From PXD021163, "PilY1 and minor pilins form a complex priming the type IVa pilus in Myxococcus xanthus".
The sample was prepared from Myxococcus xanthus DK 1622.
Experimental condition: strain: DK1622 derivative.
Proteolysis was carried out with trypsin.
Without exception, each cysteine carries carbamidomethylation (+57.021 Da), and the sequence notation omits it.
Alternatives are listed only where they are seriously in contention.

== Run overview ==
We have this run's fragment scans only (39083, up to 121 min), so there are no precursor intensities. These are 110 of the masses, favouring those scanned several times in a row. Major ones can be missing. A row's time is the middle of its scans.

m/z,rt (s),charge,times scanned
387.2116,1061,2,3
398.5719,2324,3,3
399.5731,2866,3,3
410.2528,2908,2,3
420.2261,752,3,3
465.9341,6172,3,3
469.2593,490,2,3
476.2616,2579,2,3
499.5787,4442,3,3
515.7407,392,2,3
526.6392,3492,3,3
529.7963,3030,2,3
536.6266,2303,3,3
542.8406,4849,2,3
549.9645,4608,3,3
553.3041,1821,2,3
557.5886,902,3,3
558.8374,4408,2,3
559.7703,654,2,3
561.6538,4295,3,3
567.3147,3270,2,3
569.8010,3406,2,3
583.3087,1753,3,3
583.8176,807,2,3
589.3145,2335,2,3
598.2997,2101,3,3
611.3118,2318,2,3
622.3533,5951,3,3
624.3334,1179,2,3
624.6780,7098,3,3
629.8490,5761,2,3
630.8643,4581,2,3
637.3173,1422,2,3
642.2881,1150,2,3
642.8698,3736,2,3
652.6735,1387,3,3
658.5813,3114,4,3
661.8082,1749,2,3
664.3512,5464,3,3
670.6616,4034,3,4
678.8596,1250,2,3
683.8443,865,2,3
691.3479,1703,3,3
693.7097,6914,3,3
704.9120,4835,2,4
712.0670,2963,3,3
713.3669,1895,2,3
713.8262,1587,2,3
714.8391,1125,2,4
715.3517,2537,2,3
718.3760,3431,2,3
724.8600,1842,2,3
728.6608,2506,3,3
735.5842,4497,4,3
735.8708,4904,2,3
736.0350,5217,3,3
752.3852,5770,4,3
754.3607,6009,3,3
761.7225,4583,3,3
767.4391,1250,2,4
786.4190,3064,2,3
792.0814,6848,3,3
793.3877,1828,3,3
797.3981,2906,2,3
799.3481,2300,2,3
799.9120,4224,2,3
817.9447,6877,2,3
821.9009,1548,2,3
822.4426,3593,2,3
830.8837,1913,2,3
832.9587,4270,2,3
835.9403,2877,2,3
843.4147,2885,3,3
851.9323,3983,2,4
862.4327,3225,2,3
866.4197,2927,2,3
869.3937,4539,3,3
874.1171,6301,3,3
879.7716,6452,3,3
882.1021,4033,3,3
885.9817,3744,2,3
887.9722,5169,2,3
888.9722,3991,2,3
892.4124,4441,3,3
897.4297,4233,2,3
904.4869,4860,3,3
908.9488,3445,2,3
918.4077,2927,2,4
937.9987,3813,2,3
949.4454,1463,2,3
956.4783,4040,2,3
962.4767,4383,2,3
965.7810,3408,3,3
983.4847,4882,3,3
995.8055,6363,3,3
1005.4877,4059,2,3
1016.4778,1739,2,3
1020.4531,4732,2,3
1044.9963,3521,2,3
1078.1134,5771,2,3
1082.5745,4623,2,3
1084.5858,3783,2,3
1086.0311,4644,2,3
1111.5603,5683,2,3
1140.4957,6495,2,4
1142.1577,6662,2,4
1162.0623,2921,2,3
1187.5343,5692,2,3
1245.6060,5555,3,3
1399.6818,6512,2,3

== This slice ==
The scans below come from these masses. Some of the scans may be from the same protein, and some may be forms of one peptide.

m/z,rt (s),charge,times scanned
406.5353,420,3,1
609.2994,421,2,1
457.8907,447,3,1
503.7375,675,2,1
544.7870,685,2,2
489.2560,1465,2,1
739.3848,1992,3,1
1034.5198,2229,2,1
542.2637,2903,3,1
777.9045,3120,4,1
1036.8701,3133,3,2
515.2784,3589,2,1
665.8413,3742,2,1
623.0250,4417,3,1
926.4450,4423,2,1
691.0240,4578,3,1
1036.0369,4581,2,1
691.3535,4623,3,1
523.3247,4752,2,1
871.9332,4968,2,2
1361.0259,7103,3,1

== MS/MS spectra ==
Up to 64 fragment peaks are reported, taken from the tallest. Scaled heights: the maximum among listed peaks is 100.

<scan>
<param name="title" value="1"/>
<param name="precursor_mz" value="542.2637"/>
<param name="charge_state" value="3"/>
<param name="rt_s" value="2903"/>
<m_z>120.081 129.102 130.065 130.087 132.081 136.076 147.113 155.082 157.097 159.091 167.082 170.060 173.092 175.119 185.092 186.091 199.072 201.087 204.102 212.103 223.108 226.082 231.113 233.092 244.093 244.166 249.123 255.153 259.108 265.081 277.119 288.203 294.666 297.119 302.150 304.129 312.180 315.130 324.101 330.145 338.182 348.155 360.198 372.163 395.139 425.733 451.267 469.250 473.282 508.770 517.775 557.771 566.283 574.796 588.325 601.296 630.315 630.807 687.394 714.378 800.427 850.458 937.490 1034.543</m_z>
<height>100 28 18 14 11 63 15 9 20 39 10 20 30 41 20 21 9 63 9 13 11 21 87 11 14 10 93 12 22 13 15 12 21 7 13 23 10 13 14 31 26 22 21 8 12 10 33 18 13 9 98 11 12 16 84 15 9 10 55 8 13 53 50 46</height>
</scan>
Labelled peaks: 120.081 imm. F | 136.076 imm. Y | 157.097 internal-PS-CO | 167.082 internal-PS-H2O | 173.092 internal-AE-CO | 175.119 y1 | 185.092 internal-PS | 201.087 internal-AE | 212.103 internal-NP | 226.082 internal-EN-H2O | 244.093 internal-EN | 249.123 a2 | 259.108 b2-H2O | 277.119 b2 | 294.666 y4^2+ | 297.119 internal-AEN-H2O | 315.130 internal-AEN | 330.145 b3-H2O | 338.182 y2 | 348.155 b3 | 425.733 y6^2+ | 451.267 y3 | 469.250 y7^2+ | 508.770 y8-H2O^2+ | 517.775 y8^2+ | 566.283 y9-NH3^2+ | 574.796 y9^2+ | 588.325 y4 | 630.315 y10-H2O^2+ | 630.807 y10-NH3^2+ | 687.394 y5 | 850.458 y6 | 937.490 y7 | 1034.543 y8
Candidate sequences:
* EFAENPSYVHLYR [very strong, 99%]

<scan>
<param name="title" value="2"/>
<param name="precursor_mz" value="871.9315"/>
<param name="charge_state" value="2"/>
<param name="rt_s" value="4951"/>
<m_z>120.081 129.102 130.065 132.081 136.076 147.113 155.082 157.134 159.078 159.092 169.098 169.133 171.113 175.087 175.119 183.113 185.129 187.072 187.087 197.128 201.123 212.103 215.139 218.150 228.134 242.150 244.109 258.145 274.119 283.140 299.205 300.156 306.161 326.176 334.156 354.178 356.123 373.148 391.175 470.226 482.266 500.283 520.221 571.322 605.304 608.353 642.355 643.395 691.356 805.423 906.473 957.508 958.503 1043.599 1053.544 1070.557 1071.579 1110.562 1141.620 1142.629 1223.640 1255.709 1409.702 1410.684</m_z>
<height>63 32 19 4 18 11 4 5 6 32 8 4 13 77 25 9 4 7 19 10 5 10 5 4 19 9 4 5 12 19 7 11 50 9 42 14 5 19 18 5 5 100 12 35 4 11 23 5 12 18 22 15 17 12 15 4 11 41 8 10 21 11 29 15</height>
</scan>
Labelled peaks: 120.081 imm. F | 129.102 y1-H2O | 136.076 imm. Y | 147.113 y1 | 159.078 internal-GE-CO | 159.092 imm. W | 169.098 internal-AP | 171.113 internal-LG | 187.072 internal-GE | 201.123 y2-NH3 | 212.103 internal-PN | 218.150 y2 | 244.109 internal-WG | 283.140 internal-APN | 300.156 internal-GEL | 306.161 a2 | 334.156 b2 | 354.178 internal-AAPN | 391.175 b3 | 500.283 y5 | 520.221 b4 | 571.322 y6 | 642.355 y7 | 805.423 y8 | 906.473 y9 | 1053.544 y10 | 1110.562 y11 | 1223.640 y12 | 1409.702 y14
Candidate sequences:
* FWGELGFTYAAPNAAK [very strong, 99%]

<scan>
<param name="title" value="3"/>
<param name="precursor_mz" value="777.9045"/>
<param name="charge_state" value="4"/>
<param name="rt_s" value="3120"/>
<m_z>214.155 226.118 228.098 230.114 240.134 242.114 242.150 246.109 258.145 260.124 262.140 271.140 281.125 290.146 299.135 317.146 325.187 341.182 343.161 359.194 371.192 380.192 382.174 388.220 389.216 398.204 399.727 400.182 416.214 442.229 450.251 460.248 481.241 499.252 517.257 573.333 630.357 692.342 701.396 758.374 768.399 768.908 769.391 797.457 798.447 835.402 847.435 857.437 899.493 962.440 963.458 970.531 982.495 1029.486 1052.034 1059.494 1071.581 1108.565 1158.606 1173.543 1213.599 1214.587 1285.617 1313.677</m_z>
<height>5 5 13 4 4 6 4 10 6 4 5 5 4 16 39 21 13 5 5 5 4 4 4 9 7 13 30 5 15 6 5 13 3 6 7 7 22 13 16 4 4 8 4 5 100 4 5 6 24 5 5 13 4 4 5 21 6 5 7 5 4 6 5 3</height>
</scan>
Labelled peaks: 226.118 internal-PAG | 228.098 b3-H2O | 230.114 internal-QT | 240.134 internal-SAV-H2O | 242.114 internal-TGT-H2O | 242.150 internal-AGL | 246.109 b3 | 258.145 internal-SAV | 260.124 internal-TGT | 290.146 y2 | 299.135 b4-H2O | 317.146 b4 | 325.187 internal-PVQ | 341.182 internal-ATPA | 359.194 internal-SAVT | 371.192 internal-TATP | 388.220 a5 | 389.216 y3 | 398.204 b5-H2O | 399.727 y8^2+ | 416.214 b5 | 450.251 y9^2+ | 460.248 y4 | 499.252 b6-H2O | 517.257 b6 | 573.333 y5 | 630.357 y6 | 701.396 y7 | 758.374 b9-H2O | 798.447 y8 | 857.437 b10-H2O | 899.493 y9 | 970.531 y10 | 1052.034 y21-H2O^2+ | 1071.581 y11 | 1108.565 y22-H2O^2+ | 1158.606 y12
Candidate sequences:
* SASAVTGTTVISQGHPVQTQSTATPAGLAVN(deam)R [strong, 90%]

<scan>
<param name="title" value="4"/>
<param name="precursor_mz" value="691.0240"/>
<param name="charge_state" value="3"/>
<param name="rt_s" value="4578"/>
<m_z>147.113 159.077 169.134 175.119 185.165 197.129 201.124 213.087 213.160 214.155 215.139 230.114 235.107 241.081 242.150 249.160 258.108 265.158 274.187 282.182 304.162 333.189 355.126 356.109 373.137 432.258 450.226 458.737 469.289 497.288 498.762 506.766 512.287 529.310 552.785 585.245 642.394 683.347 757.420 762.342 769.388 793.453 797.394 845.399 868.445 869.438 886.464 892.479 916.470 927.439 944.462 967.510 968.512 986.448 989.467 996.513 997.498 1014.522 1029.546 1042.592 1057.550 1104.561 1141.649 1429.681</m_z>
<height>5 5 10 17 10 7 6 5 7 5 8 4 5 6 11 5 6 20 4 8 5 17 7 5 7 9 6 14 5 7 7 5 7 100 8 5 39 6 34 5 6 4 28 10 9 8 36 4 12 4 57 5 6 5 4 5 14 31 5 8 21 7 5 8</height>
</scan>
Labelled peaks: 159.077 internal-GT | 169.134 internal-PV-CO | 175.119 y1 | 185.165 a2 | 197.129 internal-PV | 213.160 b2 | 214.155 internal-LQ-CO | 230.114 internal-QE-CO | 242.150 internal-LQ | 258.108 internal-QE | 265.158 y5^2+ | 333.189 y3 | 355.126 internal-QED-H2O | 373.137 internal-QED | 432.258 y4 | 497.288 b4 | 498.762 y9-H2O^2+ | 512.287 y5-NH3 | 529.310 y5 | 642.394 y6 | 683.347 b6 | 757.420 y7 | 797.394 b7 | 868.445 y8-H2O | 869.438 y8-NH3 | 886.464 y8 | 916.470 a8 | 927.439 b8-NH3 | 944.462 b8 | 996.513 y9-H2O | 997.498 y9-NH3 | 1014.522 y9 | 1057.550 b9 | 1429.681 b12
Candidate sequences:
* VLFHGENFLQEDLPVGTR [very strong, 99%]

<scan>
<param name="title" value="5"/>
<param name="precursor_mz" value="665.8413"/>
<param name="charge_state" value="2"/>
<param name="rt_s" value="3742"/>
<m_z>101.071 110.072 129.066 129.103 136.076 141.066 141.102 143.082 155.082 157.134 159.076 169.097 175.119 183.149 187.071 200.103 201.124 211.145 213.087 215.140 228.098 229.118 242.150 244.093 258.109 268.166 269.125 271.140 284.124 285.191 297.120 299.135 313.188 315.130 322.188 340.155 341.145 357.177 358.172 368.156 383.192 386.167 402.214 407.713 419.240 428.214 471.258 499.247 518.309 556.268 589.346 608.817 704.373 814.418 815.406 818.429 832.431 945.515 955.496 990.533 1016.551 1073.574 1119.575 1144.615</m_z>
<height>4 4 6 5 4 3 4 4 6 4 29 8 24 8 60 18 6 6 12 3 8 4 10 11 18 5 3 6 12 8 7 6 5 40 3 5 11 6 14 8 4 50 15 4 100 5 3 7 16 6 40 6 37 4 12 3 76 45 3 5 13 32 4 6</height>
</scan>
Labelled peaks: 101.071 imm. Q | 129.066 internal-AG | 143.082 internal-AA | 159.076 a2 | 175.119 y1 | 187.071 b2 | 200.103 internal-AAG | 242.150 internal-IQ | 244.093 internal-QD | 258.109 b3 | 268.166 internal-AVP | 271.140 internal-AAGA | 297.120 b4-H2O | 313.188 internal-AIQ | 315.130 b4 | 322.188 y2 | 357.177 internal-IQD | 358.172 a5 | 368.156 b5-H2O | 383.192 internal-DAVP | 386.167 b5 | 402.214 y3-NH3 | 407.713 y7-H2O^2+ | 419.240 y3 | 428.214 internal-AIQD | 471.258 a6 | 499.247 b6 | 518.309 y4 | 589.346 y5 | 704.373 y6 | 814.418 y7-H2O | 815.406 y7-NH3 | 832.431 y7 | 945.515 y8 | 1016.551 y9 | 1073.574 y10 | 1144.615 y11
Candidate sequences:
* DAAGAIQDAVPFR [very strong, 99%]

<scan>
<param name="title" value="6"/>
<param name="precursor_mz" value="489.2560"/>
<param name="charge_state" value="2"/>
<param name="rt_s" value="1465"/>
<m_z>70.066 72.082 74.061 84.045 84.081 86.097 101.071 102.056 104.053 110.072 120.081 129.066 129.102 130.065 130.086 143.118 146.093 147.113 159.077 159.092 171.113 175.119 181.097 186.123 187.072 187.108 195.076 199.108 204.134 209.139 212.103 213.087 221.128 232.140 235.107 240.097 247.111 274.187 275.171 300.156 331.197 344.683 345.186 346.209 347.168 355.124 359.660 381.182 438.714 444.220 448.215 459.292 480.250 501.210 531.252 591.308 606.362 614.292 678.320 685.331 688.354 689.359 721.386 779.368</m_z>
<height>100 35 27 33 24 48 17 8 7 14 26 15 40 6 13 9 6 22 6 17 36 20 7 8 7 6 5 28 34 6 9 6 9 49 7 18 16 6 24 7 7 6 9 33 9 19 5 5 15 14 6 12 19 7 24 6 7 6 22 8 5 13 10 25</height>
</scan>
Labelled peaks: 84.045 imm. Q-NH3 | 84.081 imm. K-NH3 | 86.097 imm. L/I | 101.071 a1 | 120.081 imm. F | 129.102 y1-H2O | 130.086 y1-NH3 | 147.113 y1 | 186.123 y2-H2O | 187.108 y2-NH3 | 204.134 y2 | 240.097 b2-NH3 | 275.171 y3 | 346.209 y4 | 355.124 b3-NH3 | 459.292 y5 | 480.250 precursor-H2O^2+ | 501.210 b4-H2O | 606.362 y6 | 614.292 b5-H2O | 685.331 b6-H2O | 721.386 y7
Candidate sequences:
* QQDFIAAGK [very strong, 99%]
Likely co-fragmented peptide: TPTFSPDGR, 2+, precursor 489.24. Ions: 175.119 y1 | 199.108 b2 | 232.140 y2 | 300.156 b3 | 347.168 y3 | 444.220 y4 | 531.252 y5 | 678.320 y6 | 779.368 y7

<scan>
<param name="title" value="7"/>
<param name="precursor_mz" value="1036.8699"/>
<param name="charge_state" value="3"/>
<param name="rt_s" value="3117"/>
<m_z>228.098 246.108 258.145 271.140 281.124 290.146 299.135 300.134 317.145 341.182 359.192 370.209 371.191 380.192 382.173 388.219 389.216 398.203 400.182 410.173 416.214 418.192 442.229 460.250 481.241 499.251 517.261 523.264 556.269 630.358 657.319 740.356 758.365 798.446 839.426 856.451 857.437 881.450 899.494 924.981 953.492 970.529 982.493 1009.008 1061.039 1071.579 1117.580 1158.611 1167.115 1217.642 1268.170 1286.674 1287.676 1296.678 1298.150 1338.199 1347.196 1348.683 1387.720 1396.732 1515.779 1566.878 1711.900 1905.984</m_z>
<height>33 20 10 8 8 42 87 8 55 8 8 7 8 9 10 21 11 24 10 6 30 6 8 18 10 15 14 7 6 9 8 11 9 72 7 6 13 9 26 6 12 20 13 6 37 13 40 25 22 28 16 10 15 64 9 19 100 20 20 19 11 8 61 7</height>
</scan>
Same neutral mass as scan 3, in a different charge state and at about the same time. Shared peaks include scan 3's y3, y4, y6, y8, y9, y10, y11 and y12.
Labelled peaks: 228.098 b3-H2O | 246.108 b3 | 258.145 internal-SAV | 290.146 y2 | 299.135 b4-H2O | 317.145 b4 | 341.182 internal-ATPA | 359.192 internal-SAVT | 371.191 internal-TATP | 388.219 a5 | 389.216 y3 | 398.203 b5-H2O | 416.214 b5 | 418.192 internal-TQST | 460.250 y4 | 499.251 b6-H2O | 517.261 b6 | 556.269 b7-H2O | 630.358 y6 | 657.319 b8-H2O | 758.365 b9-H2O | 798.446 y8 | 856.451 y17^2+ | 857.437 b10-H2O | 899.494 y9 | 924.981 y18^2+ | 953.492 y19^2+ | 970.529 y10 | 1009.008 y20-NH3^2+ | 1061.039 y21^2+ | 1071.579 y11 | 1117.580 y22^2+ | 1158.611 y12 | 1167.115 y23^2+ | 1217.642 y24^2+ | 1268.170 y25^2+ | 1286.674 y13 | 1287.676 y26-H2O^2+ | 1296.678 y26^2+ | 1338.199 y27-H2O^2+ | 1347.196 y27^2+ | 1387.720 y14 | 1396.732 y28^2+ | 1515.779 y15 | 1711.900 y17 | 1905.984 y19
Candidate sequences:
* SASAVTGTTVISQGHPVQTQSTATPAGLAVN(deam)R [very strong, 99%]

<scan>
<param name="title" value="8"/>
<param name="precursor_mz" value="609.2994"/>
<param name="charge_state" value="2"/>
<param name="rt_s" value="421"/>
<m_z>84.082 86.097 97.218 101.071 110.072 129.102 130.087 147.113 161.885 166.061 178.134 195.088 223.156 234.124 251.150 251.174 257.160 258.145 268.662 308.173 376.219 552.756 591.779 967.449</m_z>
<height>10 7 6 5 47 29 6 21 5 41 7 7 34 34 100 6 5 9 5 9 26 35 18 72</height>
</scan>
Labelled peaks: 84.082 imm. K-NH3 | 86.097 imm. L/I | 101.071 imm. Q | 110.072 imm. H | 129.102 y1-H2O | 130.087 y1-NH3 | 147.113 y1 | 195.088 internal-HG | 223.156 a2 | 251.150 b2 | 257.160 y2-H2O | 258.145 y2-NH3 | 308.173 b3 | 376.219 y3 | 552.756 y10^2+ | 967.449 y9
Candidate sequences:
* LHGGYAQDTQK [very strong, 99%]

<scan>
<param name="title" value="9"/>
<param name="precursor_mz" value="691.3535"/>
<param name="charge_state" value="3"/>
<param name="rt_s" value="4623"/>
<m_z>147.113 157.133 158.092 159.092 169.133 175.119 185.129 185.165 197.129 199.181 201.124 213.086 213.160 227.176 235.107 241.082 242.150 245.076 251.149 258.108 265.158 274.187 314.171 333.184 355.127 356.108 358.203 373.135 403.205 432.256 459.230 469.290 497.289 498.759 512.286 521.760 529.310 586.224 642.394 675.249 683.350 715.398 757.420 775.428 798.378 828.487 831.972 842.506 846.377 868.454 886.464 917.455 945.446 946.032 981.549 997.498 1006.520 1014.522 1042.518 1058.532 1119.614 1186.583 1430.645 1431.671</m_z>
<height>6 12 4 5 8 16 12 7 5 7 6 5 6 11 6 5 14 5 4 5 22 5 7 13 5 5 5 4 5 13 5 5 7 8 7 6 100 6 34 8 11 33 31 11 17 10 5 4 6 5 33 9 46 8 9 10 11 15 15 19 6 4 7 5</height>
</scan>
Relative to scan 4, the neutral mass is about 0.99 Da heavier. Recurring here: that scan's y3, y4, y5, y5^2+, y6, y7, y8 and y9. Moved by the same mass: that scan's b7 to 798.378, b8 to 945.446, b9 to 1058.532.
Labelled peaks: 158.092 y1-NH3 | 169.133 internal-PV-CO | 175.119 y1 | 185.165 a2 | 197.129 internal-PV | 213.160 b2 | 242.150 internal-LQ | 245.076 internal-EN(deam) | 258.108 internal-QE | 265.158 y5^2+ | 333.184 y3 | 355.127 internal-QED-H2O | 373.135 internal-QED | 432.256 y4 | 469.290 a4 | 497.289 b4 | 498.759 y9-H2O^2+ | 512.286 y5-NH3 | 529.310 y5 | 642.394 y6 | 683.350 b6 | 757.420 y7 | 798.378 b7 | 868.454 y8-H2O | 886.464 y8 | 917.455 a8 | 945.446 b8 | 997.498 y9-NH3 | 1014.522 y9 | 1058.532 b9 | 1186.583 b10
Candidate sequences:
* VLFHGEN(deam)FLQEDLPVGTR [very strong, 99%]

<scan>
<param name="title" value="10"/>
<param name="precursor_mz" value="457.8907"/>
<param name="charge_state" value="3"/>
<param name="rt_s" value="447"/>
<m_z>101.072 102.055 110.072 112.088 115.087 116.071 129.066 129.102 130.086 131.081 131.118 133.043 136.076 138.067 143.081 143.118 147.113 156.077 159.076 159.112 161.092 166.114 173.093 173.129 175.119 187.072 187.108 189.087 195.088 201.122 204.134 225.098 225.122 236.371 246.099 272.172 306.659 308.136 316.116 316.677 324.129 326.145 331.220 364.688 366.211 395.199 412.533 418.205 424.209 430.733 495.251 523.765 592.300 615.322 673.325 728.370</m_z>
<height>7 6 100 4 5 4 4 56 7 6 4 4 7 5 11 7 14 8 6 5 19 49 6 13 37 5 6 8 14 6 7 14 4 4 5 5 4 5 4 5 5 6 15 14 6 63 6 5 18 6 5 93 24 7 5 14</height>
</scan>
Labelled peaks: 102.055 imm. E | 110.072 imm. H | 112.088 imm. R-NH3 | 159.076 internal-GE-CO | 159.112 internal-VS-CO | 161.092 a2 | 166.114 y2^2+ | 175.119 y1 | 187.072 internal-GE | 187.108 internal-VS | 189.087 b2 | 195.088 internal-HG | 225.098 internal-SH | 308.136 b3-H2O | 316.116 internal-GEE | 316.677 y5^2+ | 324.129 internal-HGE | 326.145 b3 | 331.220 y2 | 366.211 y6^2+ | 395.199 y10^3+ | 424.209 y11^3+ | 430.733 y7^2+ | 495.251 y8^2+ | 523.765 y9^2+ | 592.300 y10^2+ | 615.322 y5-NH3
Candidate sequences:
* TSHGEEVSVN(deam)RR [very strong, 99%]

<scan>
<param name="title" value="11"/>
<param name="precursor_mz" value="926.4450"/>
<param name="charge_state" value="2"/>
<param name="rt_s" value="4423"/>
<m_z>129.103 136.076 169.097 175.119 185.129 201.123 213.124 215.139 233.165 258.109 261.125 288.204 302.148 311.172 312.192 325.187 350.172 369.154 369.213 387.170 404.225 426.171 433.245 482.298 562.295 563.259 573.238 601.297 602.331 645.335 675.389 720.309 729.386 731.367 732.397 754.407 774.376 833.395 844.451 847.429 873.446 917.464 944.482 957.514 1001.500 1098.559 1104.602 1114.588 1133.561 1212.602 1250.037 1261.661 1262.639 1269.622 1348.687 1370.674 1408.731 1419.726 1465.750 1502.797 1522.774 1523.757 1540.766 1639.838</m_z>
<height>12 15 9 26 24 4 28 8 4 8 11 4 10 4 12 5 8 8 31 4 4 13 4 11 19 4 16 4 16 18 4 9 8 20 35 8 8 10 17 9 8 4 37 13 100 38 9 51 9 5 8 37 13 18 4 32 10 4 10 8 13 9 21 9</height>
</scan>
Labelled peaks: none made
Candidate sequences: no confident match

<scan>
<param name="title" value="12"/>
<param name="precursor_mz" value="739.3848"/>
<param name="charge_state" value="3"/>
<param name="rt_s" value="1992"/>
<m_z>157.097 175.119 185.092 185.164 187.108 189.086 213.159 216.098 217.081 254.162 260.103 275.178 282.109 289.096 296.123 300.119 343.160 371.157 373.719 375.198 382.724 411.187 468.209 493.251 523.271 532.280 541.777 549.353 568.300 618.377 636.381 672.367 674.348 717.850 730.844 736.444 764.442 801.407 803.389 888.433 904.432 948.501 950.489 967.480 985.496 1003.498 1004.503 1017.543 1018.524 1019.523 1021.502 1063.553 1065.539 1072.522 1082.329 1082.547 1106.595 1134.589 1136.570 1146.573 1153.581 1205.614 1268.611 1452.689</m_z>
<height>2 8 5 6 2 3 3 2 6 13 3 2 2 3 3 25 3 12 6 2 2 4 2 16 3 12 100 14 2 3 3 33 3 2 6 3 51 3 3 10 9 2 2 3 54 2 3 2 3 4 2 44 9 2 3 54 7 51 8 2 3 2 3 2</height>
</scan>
Labelled peaks: 157.097 internal-PS-CO | 175.119 y1 | 185.092 internal-PS | 187.108 internal-VS | 189.086 internal-SE-CO | 216.098 internal-SQ | 217.081 internal-SE | 254.162 b2 | 275.178 b5^2+ | 282.109 internal-PSD-H2O | 300.119 internal-PSD | 371.157 internal-PSDA | 373.719 b7-H2O^2+ | 375.198 y3 | 382.724 b7^2+ | 411.187 internal-PPSE | 468.209 internal-PSDAP | 493.251 y9^2+ | 523.271 b10-H2O^2+ | 532.280 b10^2+ | 541.777 y10^2+ | 549.353 b5 | 618.377 b6-H2O | 636.381 b6 | 672.367 y6 | 717.850 y14-H2O^2+ | 736.444 a7 | 764.442 b7 | 801.407 y7 | 888.433 y8 | 967.480 y9-H2O | 985.496 y9 | 1063.553 b10 | 1082.547 y10 | 1106.595 a11 | 1134.589 b11 | 1153.581 y11 | 1268.611 y12 | 1452.689 y14
Candidate sequences:
* PRPVVSQPSDAPPSEPTVAER [very strong, 99%]

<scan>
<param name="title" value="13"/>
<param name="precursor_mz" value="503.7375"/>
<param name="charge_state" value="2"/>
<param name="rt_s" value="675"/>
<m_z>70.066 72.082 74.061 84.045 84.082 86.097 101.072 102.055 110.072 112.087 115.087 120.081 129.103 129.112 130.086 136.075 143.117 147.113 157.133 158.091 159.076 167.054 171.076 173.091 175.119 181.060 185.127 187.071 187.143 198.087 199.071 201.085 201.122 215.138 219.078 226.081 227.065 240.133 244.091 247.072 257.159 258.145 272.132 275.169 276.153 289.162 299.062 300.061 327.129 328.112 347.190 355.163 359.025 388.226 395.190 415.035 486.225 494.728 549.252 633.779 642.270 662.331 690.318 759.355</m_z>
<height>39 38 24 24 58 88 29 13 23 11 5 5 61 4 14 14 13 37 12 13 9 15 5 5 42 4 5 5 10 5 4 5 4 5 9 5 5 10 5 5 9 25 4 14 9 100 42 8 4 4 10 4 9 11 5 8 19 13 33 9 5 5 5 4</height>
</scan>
Labelled peaks: 74.061 imm. T | 84.045 imm. E-H2O | 84.082 imm. K-NH3 | 86.097 imm. L/I | 101.072 a1 | 102.055 imm. E | 129.103 y1-H2O | 130.086 y1-NH3 | 147.113 y1 | 226.081 b2-H2O | 227.065 b2-NH3 | 244.091 b2 | 258.145 y2-H2O | 276.153 y2 | 327.129 b3-H2O | 328.112 b3-NH3 | 347.190 y3 | 494.728 precursor-H2O^2+ | 549.252 y5 | 642.270 b6-H2O | 662.331 y6
Candidate sequences:
* QDTLSDAEK [very strong, 99%]

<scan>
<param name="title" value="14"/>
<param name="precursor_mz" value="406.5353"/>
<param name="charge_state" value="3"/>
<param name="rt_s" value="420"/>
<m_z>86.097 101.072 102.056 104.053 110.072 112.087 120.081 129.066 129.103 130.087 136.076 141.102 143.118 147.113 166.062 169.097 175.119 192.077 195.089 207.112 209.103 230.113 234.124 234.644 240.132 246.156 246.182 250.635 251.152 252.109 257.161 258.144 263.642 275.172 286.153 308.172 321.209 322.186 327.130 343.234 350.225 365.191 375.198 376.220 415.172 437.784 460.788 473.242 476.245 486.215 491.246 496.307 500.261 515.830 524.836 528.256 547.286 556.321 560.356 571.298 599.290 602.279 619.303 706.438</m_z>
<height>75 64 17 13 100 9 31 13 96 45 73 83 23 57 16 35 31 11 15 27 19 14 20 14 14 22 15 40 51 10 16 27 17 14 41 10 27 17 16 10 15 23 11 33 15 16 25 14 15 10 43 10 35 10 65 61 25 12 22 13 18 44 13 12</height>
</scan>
The same neutral mass as scan 8, at another charge and at about the same time. The peaks in common include scan 8's b2, b3, y1 and y3.
Labelled peaks: 86.097 imm. L/I | 101.072 imm. Q | 110.072 imm. H | 129.103 y1-H2O | 130.087 y1-NH3 | 136.076 imm. Y | 147.113 y1 | 251.152 b2 | 252.109 internal-HGG | 257.161 y2-H2O | 258.144 y2-NH3 | 275.172 y2 | 308.172 b3 | 365.191 b4 | 376.220 y3 | 415.172 internal-HGGY | 473.242 y4-H2O | 491.246 y4 | 500.261 a5 | 528.256 b5 | 571.298 a6 | 599.290 b6 | 602.279 y5-NH3 | 619.303 y5
Candidate sequences:
* LHGGYAQDTQK [very strong, 99%]

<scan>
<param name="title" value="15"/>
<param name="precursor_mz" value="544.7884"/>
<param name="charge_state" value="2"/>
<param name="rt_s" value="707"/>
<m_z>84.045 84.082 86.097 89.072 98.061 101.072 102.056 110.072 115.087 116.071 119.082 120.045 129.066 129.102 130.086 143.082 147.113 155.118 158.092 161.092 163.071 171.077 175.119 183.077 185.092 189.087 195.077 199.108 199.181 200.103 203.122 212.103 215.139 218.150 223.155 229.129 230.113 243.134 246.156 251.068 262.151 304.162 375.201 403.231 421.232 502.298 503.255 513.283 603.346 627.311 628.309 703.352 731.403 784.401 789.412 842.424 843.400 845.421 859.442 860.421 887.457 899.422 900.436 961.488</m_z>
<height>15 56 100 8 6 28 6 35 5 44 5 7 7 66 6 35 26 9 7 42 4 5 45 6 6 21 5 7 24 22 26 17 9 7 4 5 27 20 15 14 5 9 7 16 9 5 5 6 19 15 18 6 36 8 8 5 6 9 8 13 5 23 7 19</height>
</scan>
Labelled peaks: 84.045 imm. E-H2O | 101.072 a2 | 102.056 imm. E | 129.066 b2 | 158.092 y1-NH3 | 175.119 y1 | 212.103 b3-H2O | 230.113 b3 | 304.162 y2 | 403.231 y3 | 421.232 y7-H2O^2+ | 502.298 y4 | 603.346 y5 | 731.403 y6
Candidate sequences:
* GATQQTVVER [very strong, 99%]

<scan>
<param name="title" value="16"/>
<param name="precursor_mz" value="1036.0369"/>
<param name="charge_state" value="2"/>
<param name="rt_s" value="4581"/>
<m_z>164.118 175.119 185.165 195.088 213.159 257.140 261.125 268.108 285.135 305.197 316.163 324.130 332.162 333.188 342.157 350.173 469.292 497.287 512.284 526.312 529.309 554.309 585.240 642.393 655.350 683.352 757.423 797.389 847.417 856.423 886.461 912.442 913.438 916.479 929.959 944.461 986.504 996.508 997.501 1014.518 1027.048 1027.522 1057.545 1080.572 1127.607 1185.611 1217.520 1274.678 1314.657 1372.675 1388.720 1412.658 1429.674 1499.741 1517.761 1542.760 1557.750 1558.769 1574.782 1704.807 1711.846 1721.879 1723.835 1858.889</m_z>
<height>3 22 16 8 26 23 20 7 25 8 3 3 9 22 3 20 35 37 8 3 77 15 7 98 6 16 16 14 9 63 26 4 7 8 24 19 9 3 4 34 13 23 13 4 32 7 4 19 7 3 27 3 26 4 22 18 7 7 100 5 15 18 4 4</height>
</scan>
Same neutral mass as scan 4, at another charge and at about the same time. Shared peaks include scan 4's b12, y1, y3, y5, y6, y7, y8 and y9.
Labelled peaks: 175.119 y1 | 185.165 a2 | 195.088 internal-HG | 213.159 b2 | 257.140 internal-FH-CO | 285.135 internal-FH | 316.163 y3-NH3 | 324.130 internal-HGE | 333.188 y3 | 342.157 internal-FHG | 469.292 a4 | 497.287 b4 | 512.284 y5-NH3 | 526.312 a5 | 529.309 y5 | 554.309 b5 | 642.393 y6 | 683.352 b6 | 757.423 y7 | 797.389 b7 | 847.417 y15-H2O^2+ | 856.423 y15^2+ | 886.461 y8 | 929.959 y16^2+ | 944.461 b8 | 986.504 y17^2+ | 996.508 y9-H2O | 997.501 y9-NH3 | 1014.518 y9 | 1027.522 precursor-NH3^2+ | 1057.545 b9 | 1127.607 y10 | 1185.611 b10 | 1274.678 y11 | 1314.657 b11 | 1388.720 y12 | 1412.658 b12-NH3 | 1429.674 b12 | 1499.741 y13-H2O | 1517.761 y13 | 1542.760 b13 | 1557.750 y14-NH3 | 1574.782 y14 | 1711.846 y15
Candidate sequences:
* VLFHGENFLQEDLPVGTR [very strong, 99%]

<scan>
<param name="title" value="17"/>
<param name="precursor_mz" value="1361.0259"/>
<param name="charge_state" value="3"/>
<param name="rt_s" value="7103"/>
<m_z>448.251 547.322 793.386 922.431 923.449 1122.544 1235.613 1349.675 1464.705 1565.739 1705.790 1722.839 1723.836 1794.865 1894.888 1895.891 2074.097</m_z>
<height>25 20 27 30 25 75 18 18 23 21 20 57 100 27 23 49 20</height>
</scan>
Labelled peaks: 448.251 y4 | 547.322 y5 | 793.386 y7 | 922.431 y8 | 1122.544 y10 | 1235.613 y11 | 1349.675 y12 | 1464.705 y13 | 1565.739 y14 | 1705.790 y16-H2O | 1723.836 y16 | 1794.865 y17 | 1895.891 y18
Candidate sequences:
* LTEVQPNAASHQDLVELQVITAGTTN(deam)NITVEMDVTTAR [moderate, 80%]

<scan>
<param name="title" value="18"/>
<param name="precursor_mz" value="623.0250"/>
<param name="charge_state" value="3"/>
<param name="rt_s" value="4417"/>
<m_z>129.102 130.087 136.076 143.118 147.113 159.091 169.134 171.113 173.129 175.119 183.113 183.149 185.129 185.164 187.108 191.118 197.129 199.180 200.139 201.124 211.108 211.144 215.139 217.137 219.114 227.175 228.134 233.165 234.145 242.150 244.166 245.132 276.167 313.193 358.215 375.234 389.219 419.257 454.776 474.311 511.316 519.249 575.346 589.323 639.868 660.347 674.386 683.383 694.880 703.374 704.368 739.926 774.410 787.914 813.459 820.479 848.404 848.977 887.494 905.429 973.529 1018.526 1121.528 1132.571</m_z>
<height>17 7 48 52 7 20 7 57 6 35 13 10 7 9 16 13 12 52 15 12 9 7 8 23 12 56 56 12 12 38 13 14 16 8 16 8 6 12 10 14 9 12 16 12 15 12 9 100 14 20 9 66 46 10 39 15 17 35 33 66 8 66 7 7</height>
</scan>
Labelled peaks: 143.118 a2 | 171.113 b2 | 175.119 y1 | 242.150 b3 | 389.219 b4 | 419.257 y7^2+ | 454.776 y8^2+ | 511.316 y9^2+ | 575.346 y10^2+ | 639.868 y11^2+ | 683.383 y12^2+ | 739.926 y13^2+ | 813.459 y14^2+ | 820.479 y7-NH3 | 848.977 y15^2+
Candidate sequences:
* GLAFLSEQLAPARPLQR [very strong, 99%]

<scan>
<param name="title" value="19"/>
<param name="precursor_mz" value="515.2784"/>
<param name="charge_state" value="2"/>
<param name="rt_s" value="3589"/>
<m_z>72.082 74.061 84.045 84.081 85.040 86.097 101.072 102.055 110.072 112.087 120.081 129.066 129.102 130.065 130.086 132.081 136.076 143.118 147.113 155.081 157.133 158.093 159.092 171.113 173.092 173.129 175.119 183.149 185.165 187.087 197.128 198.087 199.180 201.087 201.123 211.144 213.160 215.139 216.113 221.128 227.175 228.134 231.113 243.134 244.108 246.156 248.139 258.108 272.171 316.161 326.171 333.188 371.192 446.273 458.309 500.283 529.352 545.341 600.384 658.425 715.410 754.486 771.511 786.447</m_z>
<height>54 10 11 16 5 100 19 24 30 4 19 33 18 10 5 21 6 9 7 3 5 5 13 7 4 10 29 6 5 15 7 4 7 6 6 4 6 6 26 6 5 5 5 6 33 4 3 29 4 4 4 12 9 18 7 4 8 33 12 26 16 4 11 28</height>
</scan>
Labelled peaks: 72.082 imm. V | 86.097 imm. L/I | 112.087 imm. R-NH3 | 158.093 y1-NH3 | 159.092 imm. W | 175.119 y1 | 216.113 a2 | 244.108 b2 | 258.108 internal-ADA | 458.309 y4 | 600.384 y6 | 715.410 y7 | 786.447 y8
Candidate sequences:
* GWADAAAVLR [very strong, 99%]

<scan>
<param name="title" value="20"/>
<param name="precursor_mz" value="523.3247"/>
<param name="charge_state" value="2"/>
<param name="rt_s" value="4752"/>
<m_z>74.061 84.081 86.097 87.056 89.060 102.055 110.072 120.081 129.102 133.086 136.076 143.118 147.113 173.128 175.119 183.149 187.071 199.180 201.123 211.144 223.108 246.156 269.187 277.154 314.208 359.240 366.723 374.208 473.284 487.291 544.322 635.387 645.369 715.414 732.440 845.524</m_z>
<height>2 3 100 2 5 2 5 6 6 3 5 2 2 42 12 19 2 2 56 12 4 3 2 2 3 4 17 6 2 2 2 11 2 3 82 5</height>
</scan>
Labelled peaks: 86.097 imm. L/I | 136.076 imm. Y | 173.128 a2 | 175.119 y1 | 183.149 internal-IP-CO | 201.123 b2 | 211.144 internal-IP | 246.156 y2 | 277.154 internal-LY | 314.208 b3 | 359.240 y3 | 366.723 y6^2+ | 374.208 internal-PLY | 487.291 internal-IPLY | 635.387 y5 | 715.414 y6-NH3 | 732.440 y6 | 845.524 y7
Candidate sequences:
* SLIPLYLAR [very strong, 99%]

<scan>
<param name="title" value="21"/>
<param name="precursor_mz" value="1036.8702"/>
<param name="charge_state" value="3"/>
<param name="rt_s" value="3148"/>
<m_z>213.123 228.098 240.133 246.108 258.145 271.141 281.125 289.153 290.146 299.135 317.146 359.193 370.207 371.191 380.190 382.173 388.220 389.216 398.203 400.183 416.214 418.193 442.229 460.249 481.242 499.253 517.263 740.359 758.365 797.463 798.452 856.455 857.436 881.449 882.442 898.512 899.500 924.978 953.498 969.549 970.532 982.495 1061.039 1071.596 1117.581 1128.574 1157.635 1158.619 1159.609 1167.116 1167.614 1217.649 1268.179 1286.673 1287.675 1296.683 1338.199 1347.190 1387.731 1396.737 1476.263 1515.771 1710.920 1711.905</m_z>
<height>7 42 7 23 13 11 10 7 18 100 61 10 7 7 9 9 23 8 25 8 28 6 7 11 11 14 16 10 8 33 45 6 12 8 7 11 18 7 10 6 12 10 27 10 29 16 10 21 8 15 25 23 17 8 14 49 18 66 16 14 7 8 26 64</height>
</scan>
Same neutral mass as scan 3, in a different charge state and at about the same time. Recurring here: scan 3's y2, y3, y4, y8, y9, y10, y11 and y12.
Labelled peaks: 228.098 b3-H2O | 240.133 internal-SAV-H2O | 246.108 b3 | 258.145 internal-SAV | 289.153 a4 | 290.146 y2 | 299.135 b4-H2O | 317.146 b4 | 359.193 internal-SAVT | 371.191 internal-TATP | 388.220 a5 | 389.216 y3 | 398.203 b5-H2O | 416.214 b5 | 418.193 internal-TQST | 460.249 y4 | 499.253 b6-H2O | 517.263 b6 | 758.365 b9-H2O | 798.452 y8 | 856.455 y17^2+ | 857.436 b10-H2O | 899.500 y9 | 924.978 y18^2+ | 953.498 y19^2+ | 970.532 y10 | 1061.039 y21^2+ | 1071.596 y11 | 1117.581 y22^2+ | 1158.619 y12 | 1167.116 y23^2+ | 1167.614 y23^2+ M+1 | 1217.649 y24^2+ | 1268.179 y25^2+ | 1286.673 y13 | 1287.675 y26-H2O^2+ | 1296.683 y26^2+ | 1338.199 y27-H2O^2+ | 1347.190 y27^2+ | 1387.731 y14 | 1396.737 y28^2+ | 1515.771 y15 | 1711.905 y17
Candidate sequences:
* SASAVTGTTVISQGHPVQTQSTATPAGLAVN(deam)R [very strong, 99%]

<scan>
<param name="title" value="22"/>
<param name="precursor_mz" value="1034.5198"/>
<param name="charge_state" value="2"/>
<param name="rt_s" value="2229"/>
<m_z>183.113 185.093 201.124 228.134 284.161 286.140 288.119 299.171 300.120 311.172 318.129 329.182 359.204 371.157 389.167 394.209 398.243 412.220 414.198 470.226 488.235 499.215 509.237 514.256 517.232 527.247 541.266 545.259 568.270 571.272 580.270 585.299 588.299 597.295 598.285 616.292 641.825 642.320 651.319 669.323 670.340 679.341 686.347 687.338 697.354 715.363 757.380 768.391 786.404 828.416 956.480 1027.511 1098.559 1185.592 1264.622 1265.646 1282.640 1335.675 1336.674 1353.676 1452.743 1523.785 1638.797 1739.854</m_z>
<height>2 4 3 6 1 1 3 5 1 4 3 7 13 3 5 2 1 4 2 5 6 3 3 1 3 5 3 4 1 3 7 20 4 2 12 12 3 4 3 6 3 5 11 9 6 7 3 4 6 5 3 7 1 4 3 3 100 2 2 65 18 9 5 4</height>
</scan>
Labelled peaks: 183.113 internal-VT-H2O | 185.093 internal-PS | 201.124 internal-VT | 228.134 b3 | 286.140 internal-DAV | 288.119 internal-TDA | 300.120 internal-TTD-H2O | 311.172 b4-H2O | 318.129 internal-TTD | 329.182 b4 | 359.204 y3 | 389.167 internal-TTDA | 412.220 b5-H2O | 527.247 b6-H2O | 541.266 y11-NH3^2+ | 545.259 b6 | 568.270 y5-NH3 | 585.299 y5 | 588.299 a7 | 598.285 b7-H2O | 616.292 b7 | 641.825 y13^2+ | 669.323 y6-NH3 | 686.347 y6 | 697.354 b8-H2O | 715.363 b8 | 757.380 y7 | 768.391 b9-H2O | 786.404 b9 | 828.416 y8 | 956.480 y9 | 1027.511 y10 | 1098.559 y11 | 1185.592 y12 | 1264.622 y13-H2O | 1282.640 y13 | 1335.675 y14-H2O | 1336.674 y14-H2O M+1 | 1353.676 y14 | 1452.743 y15 | 1523.785 y16 | 1638.797 y17 | 1739.854 y18
Candidate sequences:
* GAVTTDAVAPSAAQAATPEPSR [very strong, 99%]

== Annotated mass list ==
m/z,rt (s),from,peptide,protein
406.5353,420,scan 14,LHGGYAQDTQK,Uncharacterized protein (Q1D088)
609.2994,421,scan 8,LHGGYAQDTQK,Uncharacterized protein (Q1D088)
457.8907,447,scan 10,TSHGEEVSVN(deam)RR,LarA-like N-terminal domain-containing protein (Q1DC42)
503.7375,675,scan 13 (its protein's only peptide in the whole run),QDTLSDAEK,Tetratricopeptide repeat protein (Q1DGA8) (rests on one peptide)
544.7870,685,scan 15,GATQQTVVER,Uncharacterized protein (Q1D088)
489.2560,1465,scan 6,QQDFIAAGK,Uncharacterized protein (Q1D088)
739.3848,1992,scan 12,PRPVVSQPSDAPPSEPTVAER,Uncharacterized protein (Q1D088)
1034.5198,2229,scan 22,GAVTTDAVAPSAAQAATPEPSR,Uncharacterized protein (Q1D088)
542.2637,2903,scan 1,EFAENPSYVHLYR,LarA-like N-terminal domain-containing protein (Q1DC42)
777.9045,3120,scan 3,SASAVTGTTVISQGHPVQTQSTATPAGLAVN(deam)R,Lipoprotein (Q1CWB1)
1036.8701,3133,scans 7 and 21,SASAVTGTTVISQGHPVQTQSTATPAGLAVN(deam)R,Lipoprotein (Q1CWB1)
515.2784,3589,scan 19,GWADAAAVLR,alr
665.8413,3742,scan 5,DAAGAIQDAVPFR,Lipoprotein (Q1CWB1)
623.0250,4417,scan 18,GLAFLSEQLAPARPLQR,alr
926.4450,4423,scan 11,unknown,-
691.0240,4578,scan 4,VLFHGENFLQEDLPVGTR,LarA-like N-terminal domain-containing protein (Q1DC42)
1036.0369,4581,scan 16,VLFHGENFLQEDLPVGTR,LarA-like N-terminal domain-containing protein (Q1DC42)
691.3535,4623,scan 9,VLFHGEN(deam)FLQEDLPVGTR,LarA-like N-terminal domain-containing protein (Q1DC42)
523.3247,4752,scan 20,SLIPLYLAR,Uncharacterized protein (Q1D088)
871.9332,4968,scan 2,FWGELGFTYAAPNAAK,Uncharacterized protein (Q1D088)
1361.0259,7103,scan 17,LTEVQPNAASHQDLVELQVITAGTTN(deam)NITVEMDVTTAR (uncertain),"Lipoprotein (Q1CWB1), if the peptide is right"

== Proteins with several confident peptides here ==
- Scans 1, 4, 9, 10 and 16: 3 peptides of LarA-like N-terminal domain-containing protein (MXAN_1529, Q1DC42). These scans cover residues 28-45, 176-187 and 444-456 of its 536 residues.
- Scans 2, 6, 8, 12, 14, 15, 20 and 22: 7 peptides of Uncharacterized protein (MXAN_5798, Q1D088). These scans cover residues 153-162, 166-186, 191-212, 287-295, 303-311, 327-342 and 346-356 of its 382 residues.
- Scans 3, 5, 7 and 21: 2 peptides of Lipoprotein (MXAN_7199, Q1CWB1). These scans cover residues 203-234 and 550-562 of its 649 residues. Scan 17 may belong here too.
- Scans 18 and 19: 2 peptides of Alanine racemase (alr, Q1CWF0). These scans cover residues 131-140 and 213-229 of its 409 residues.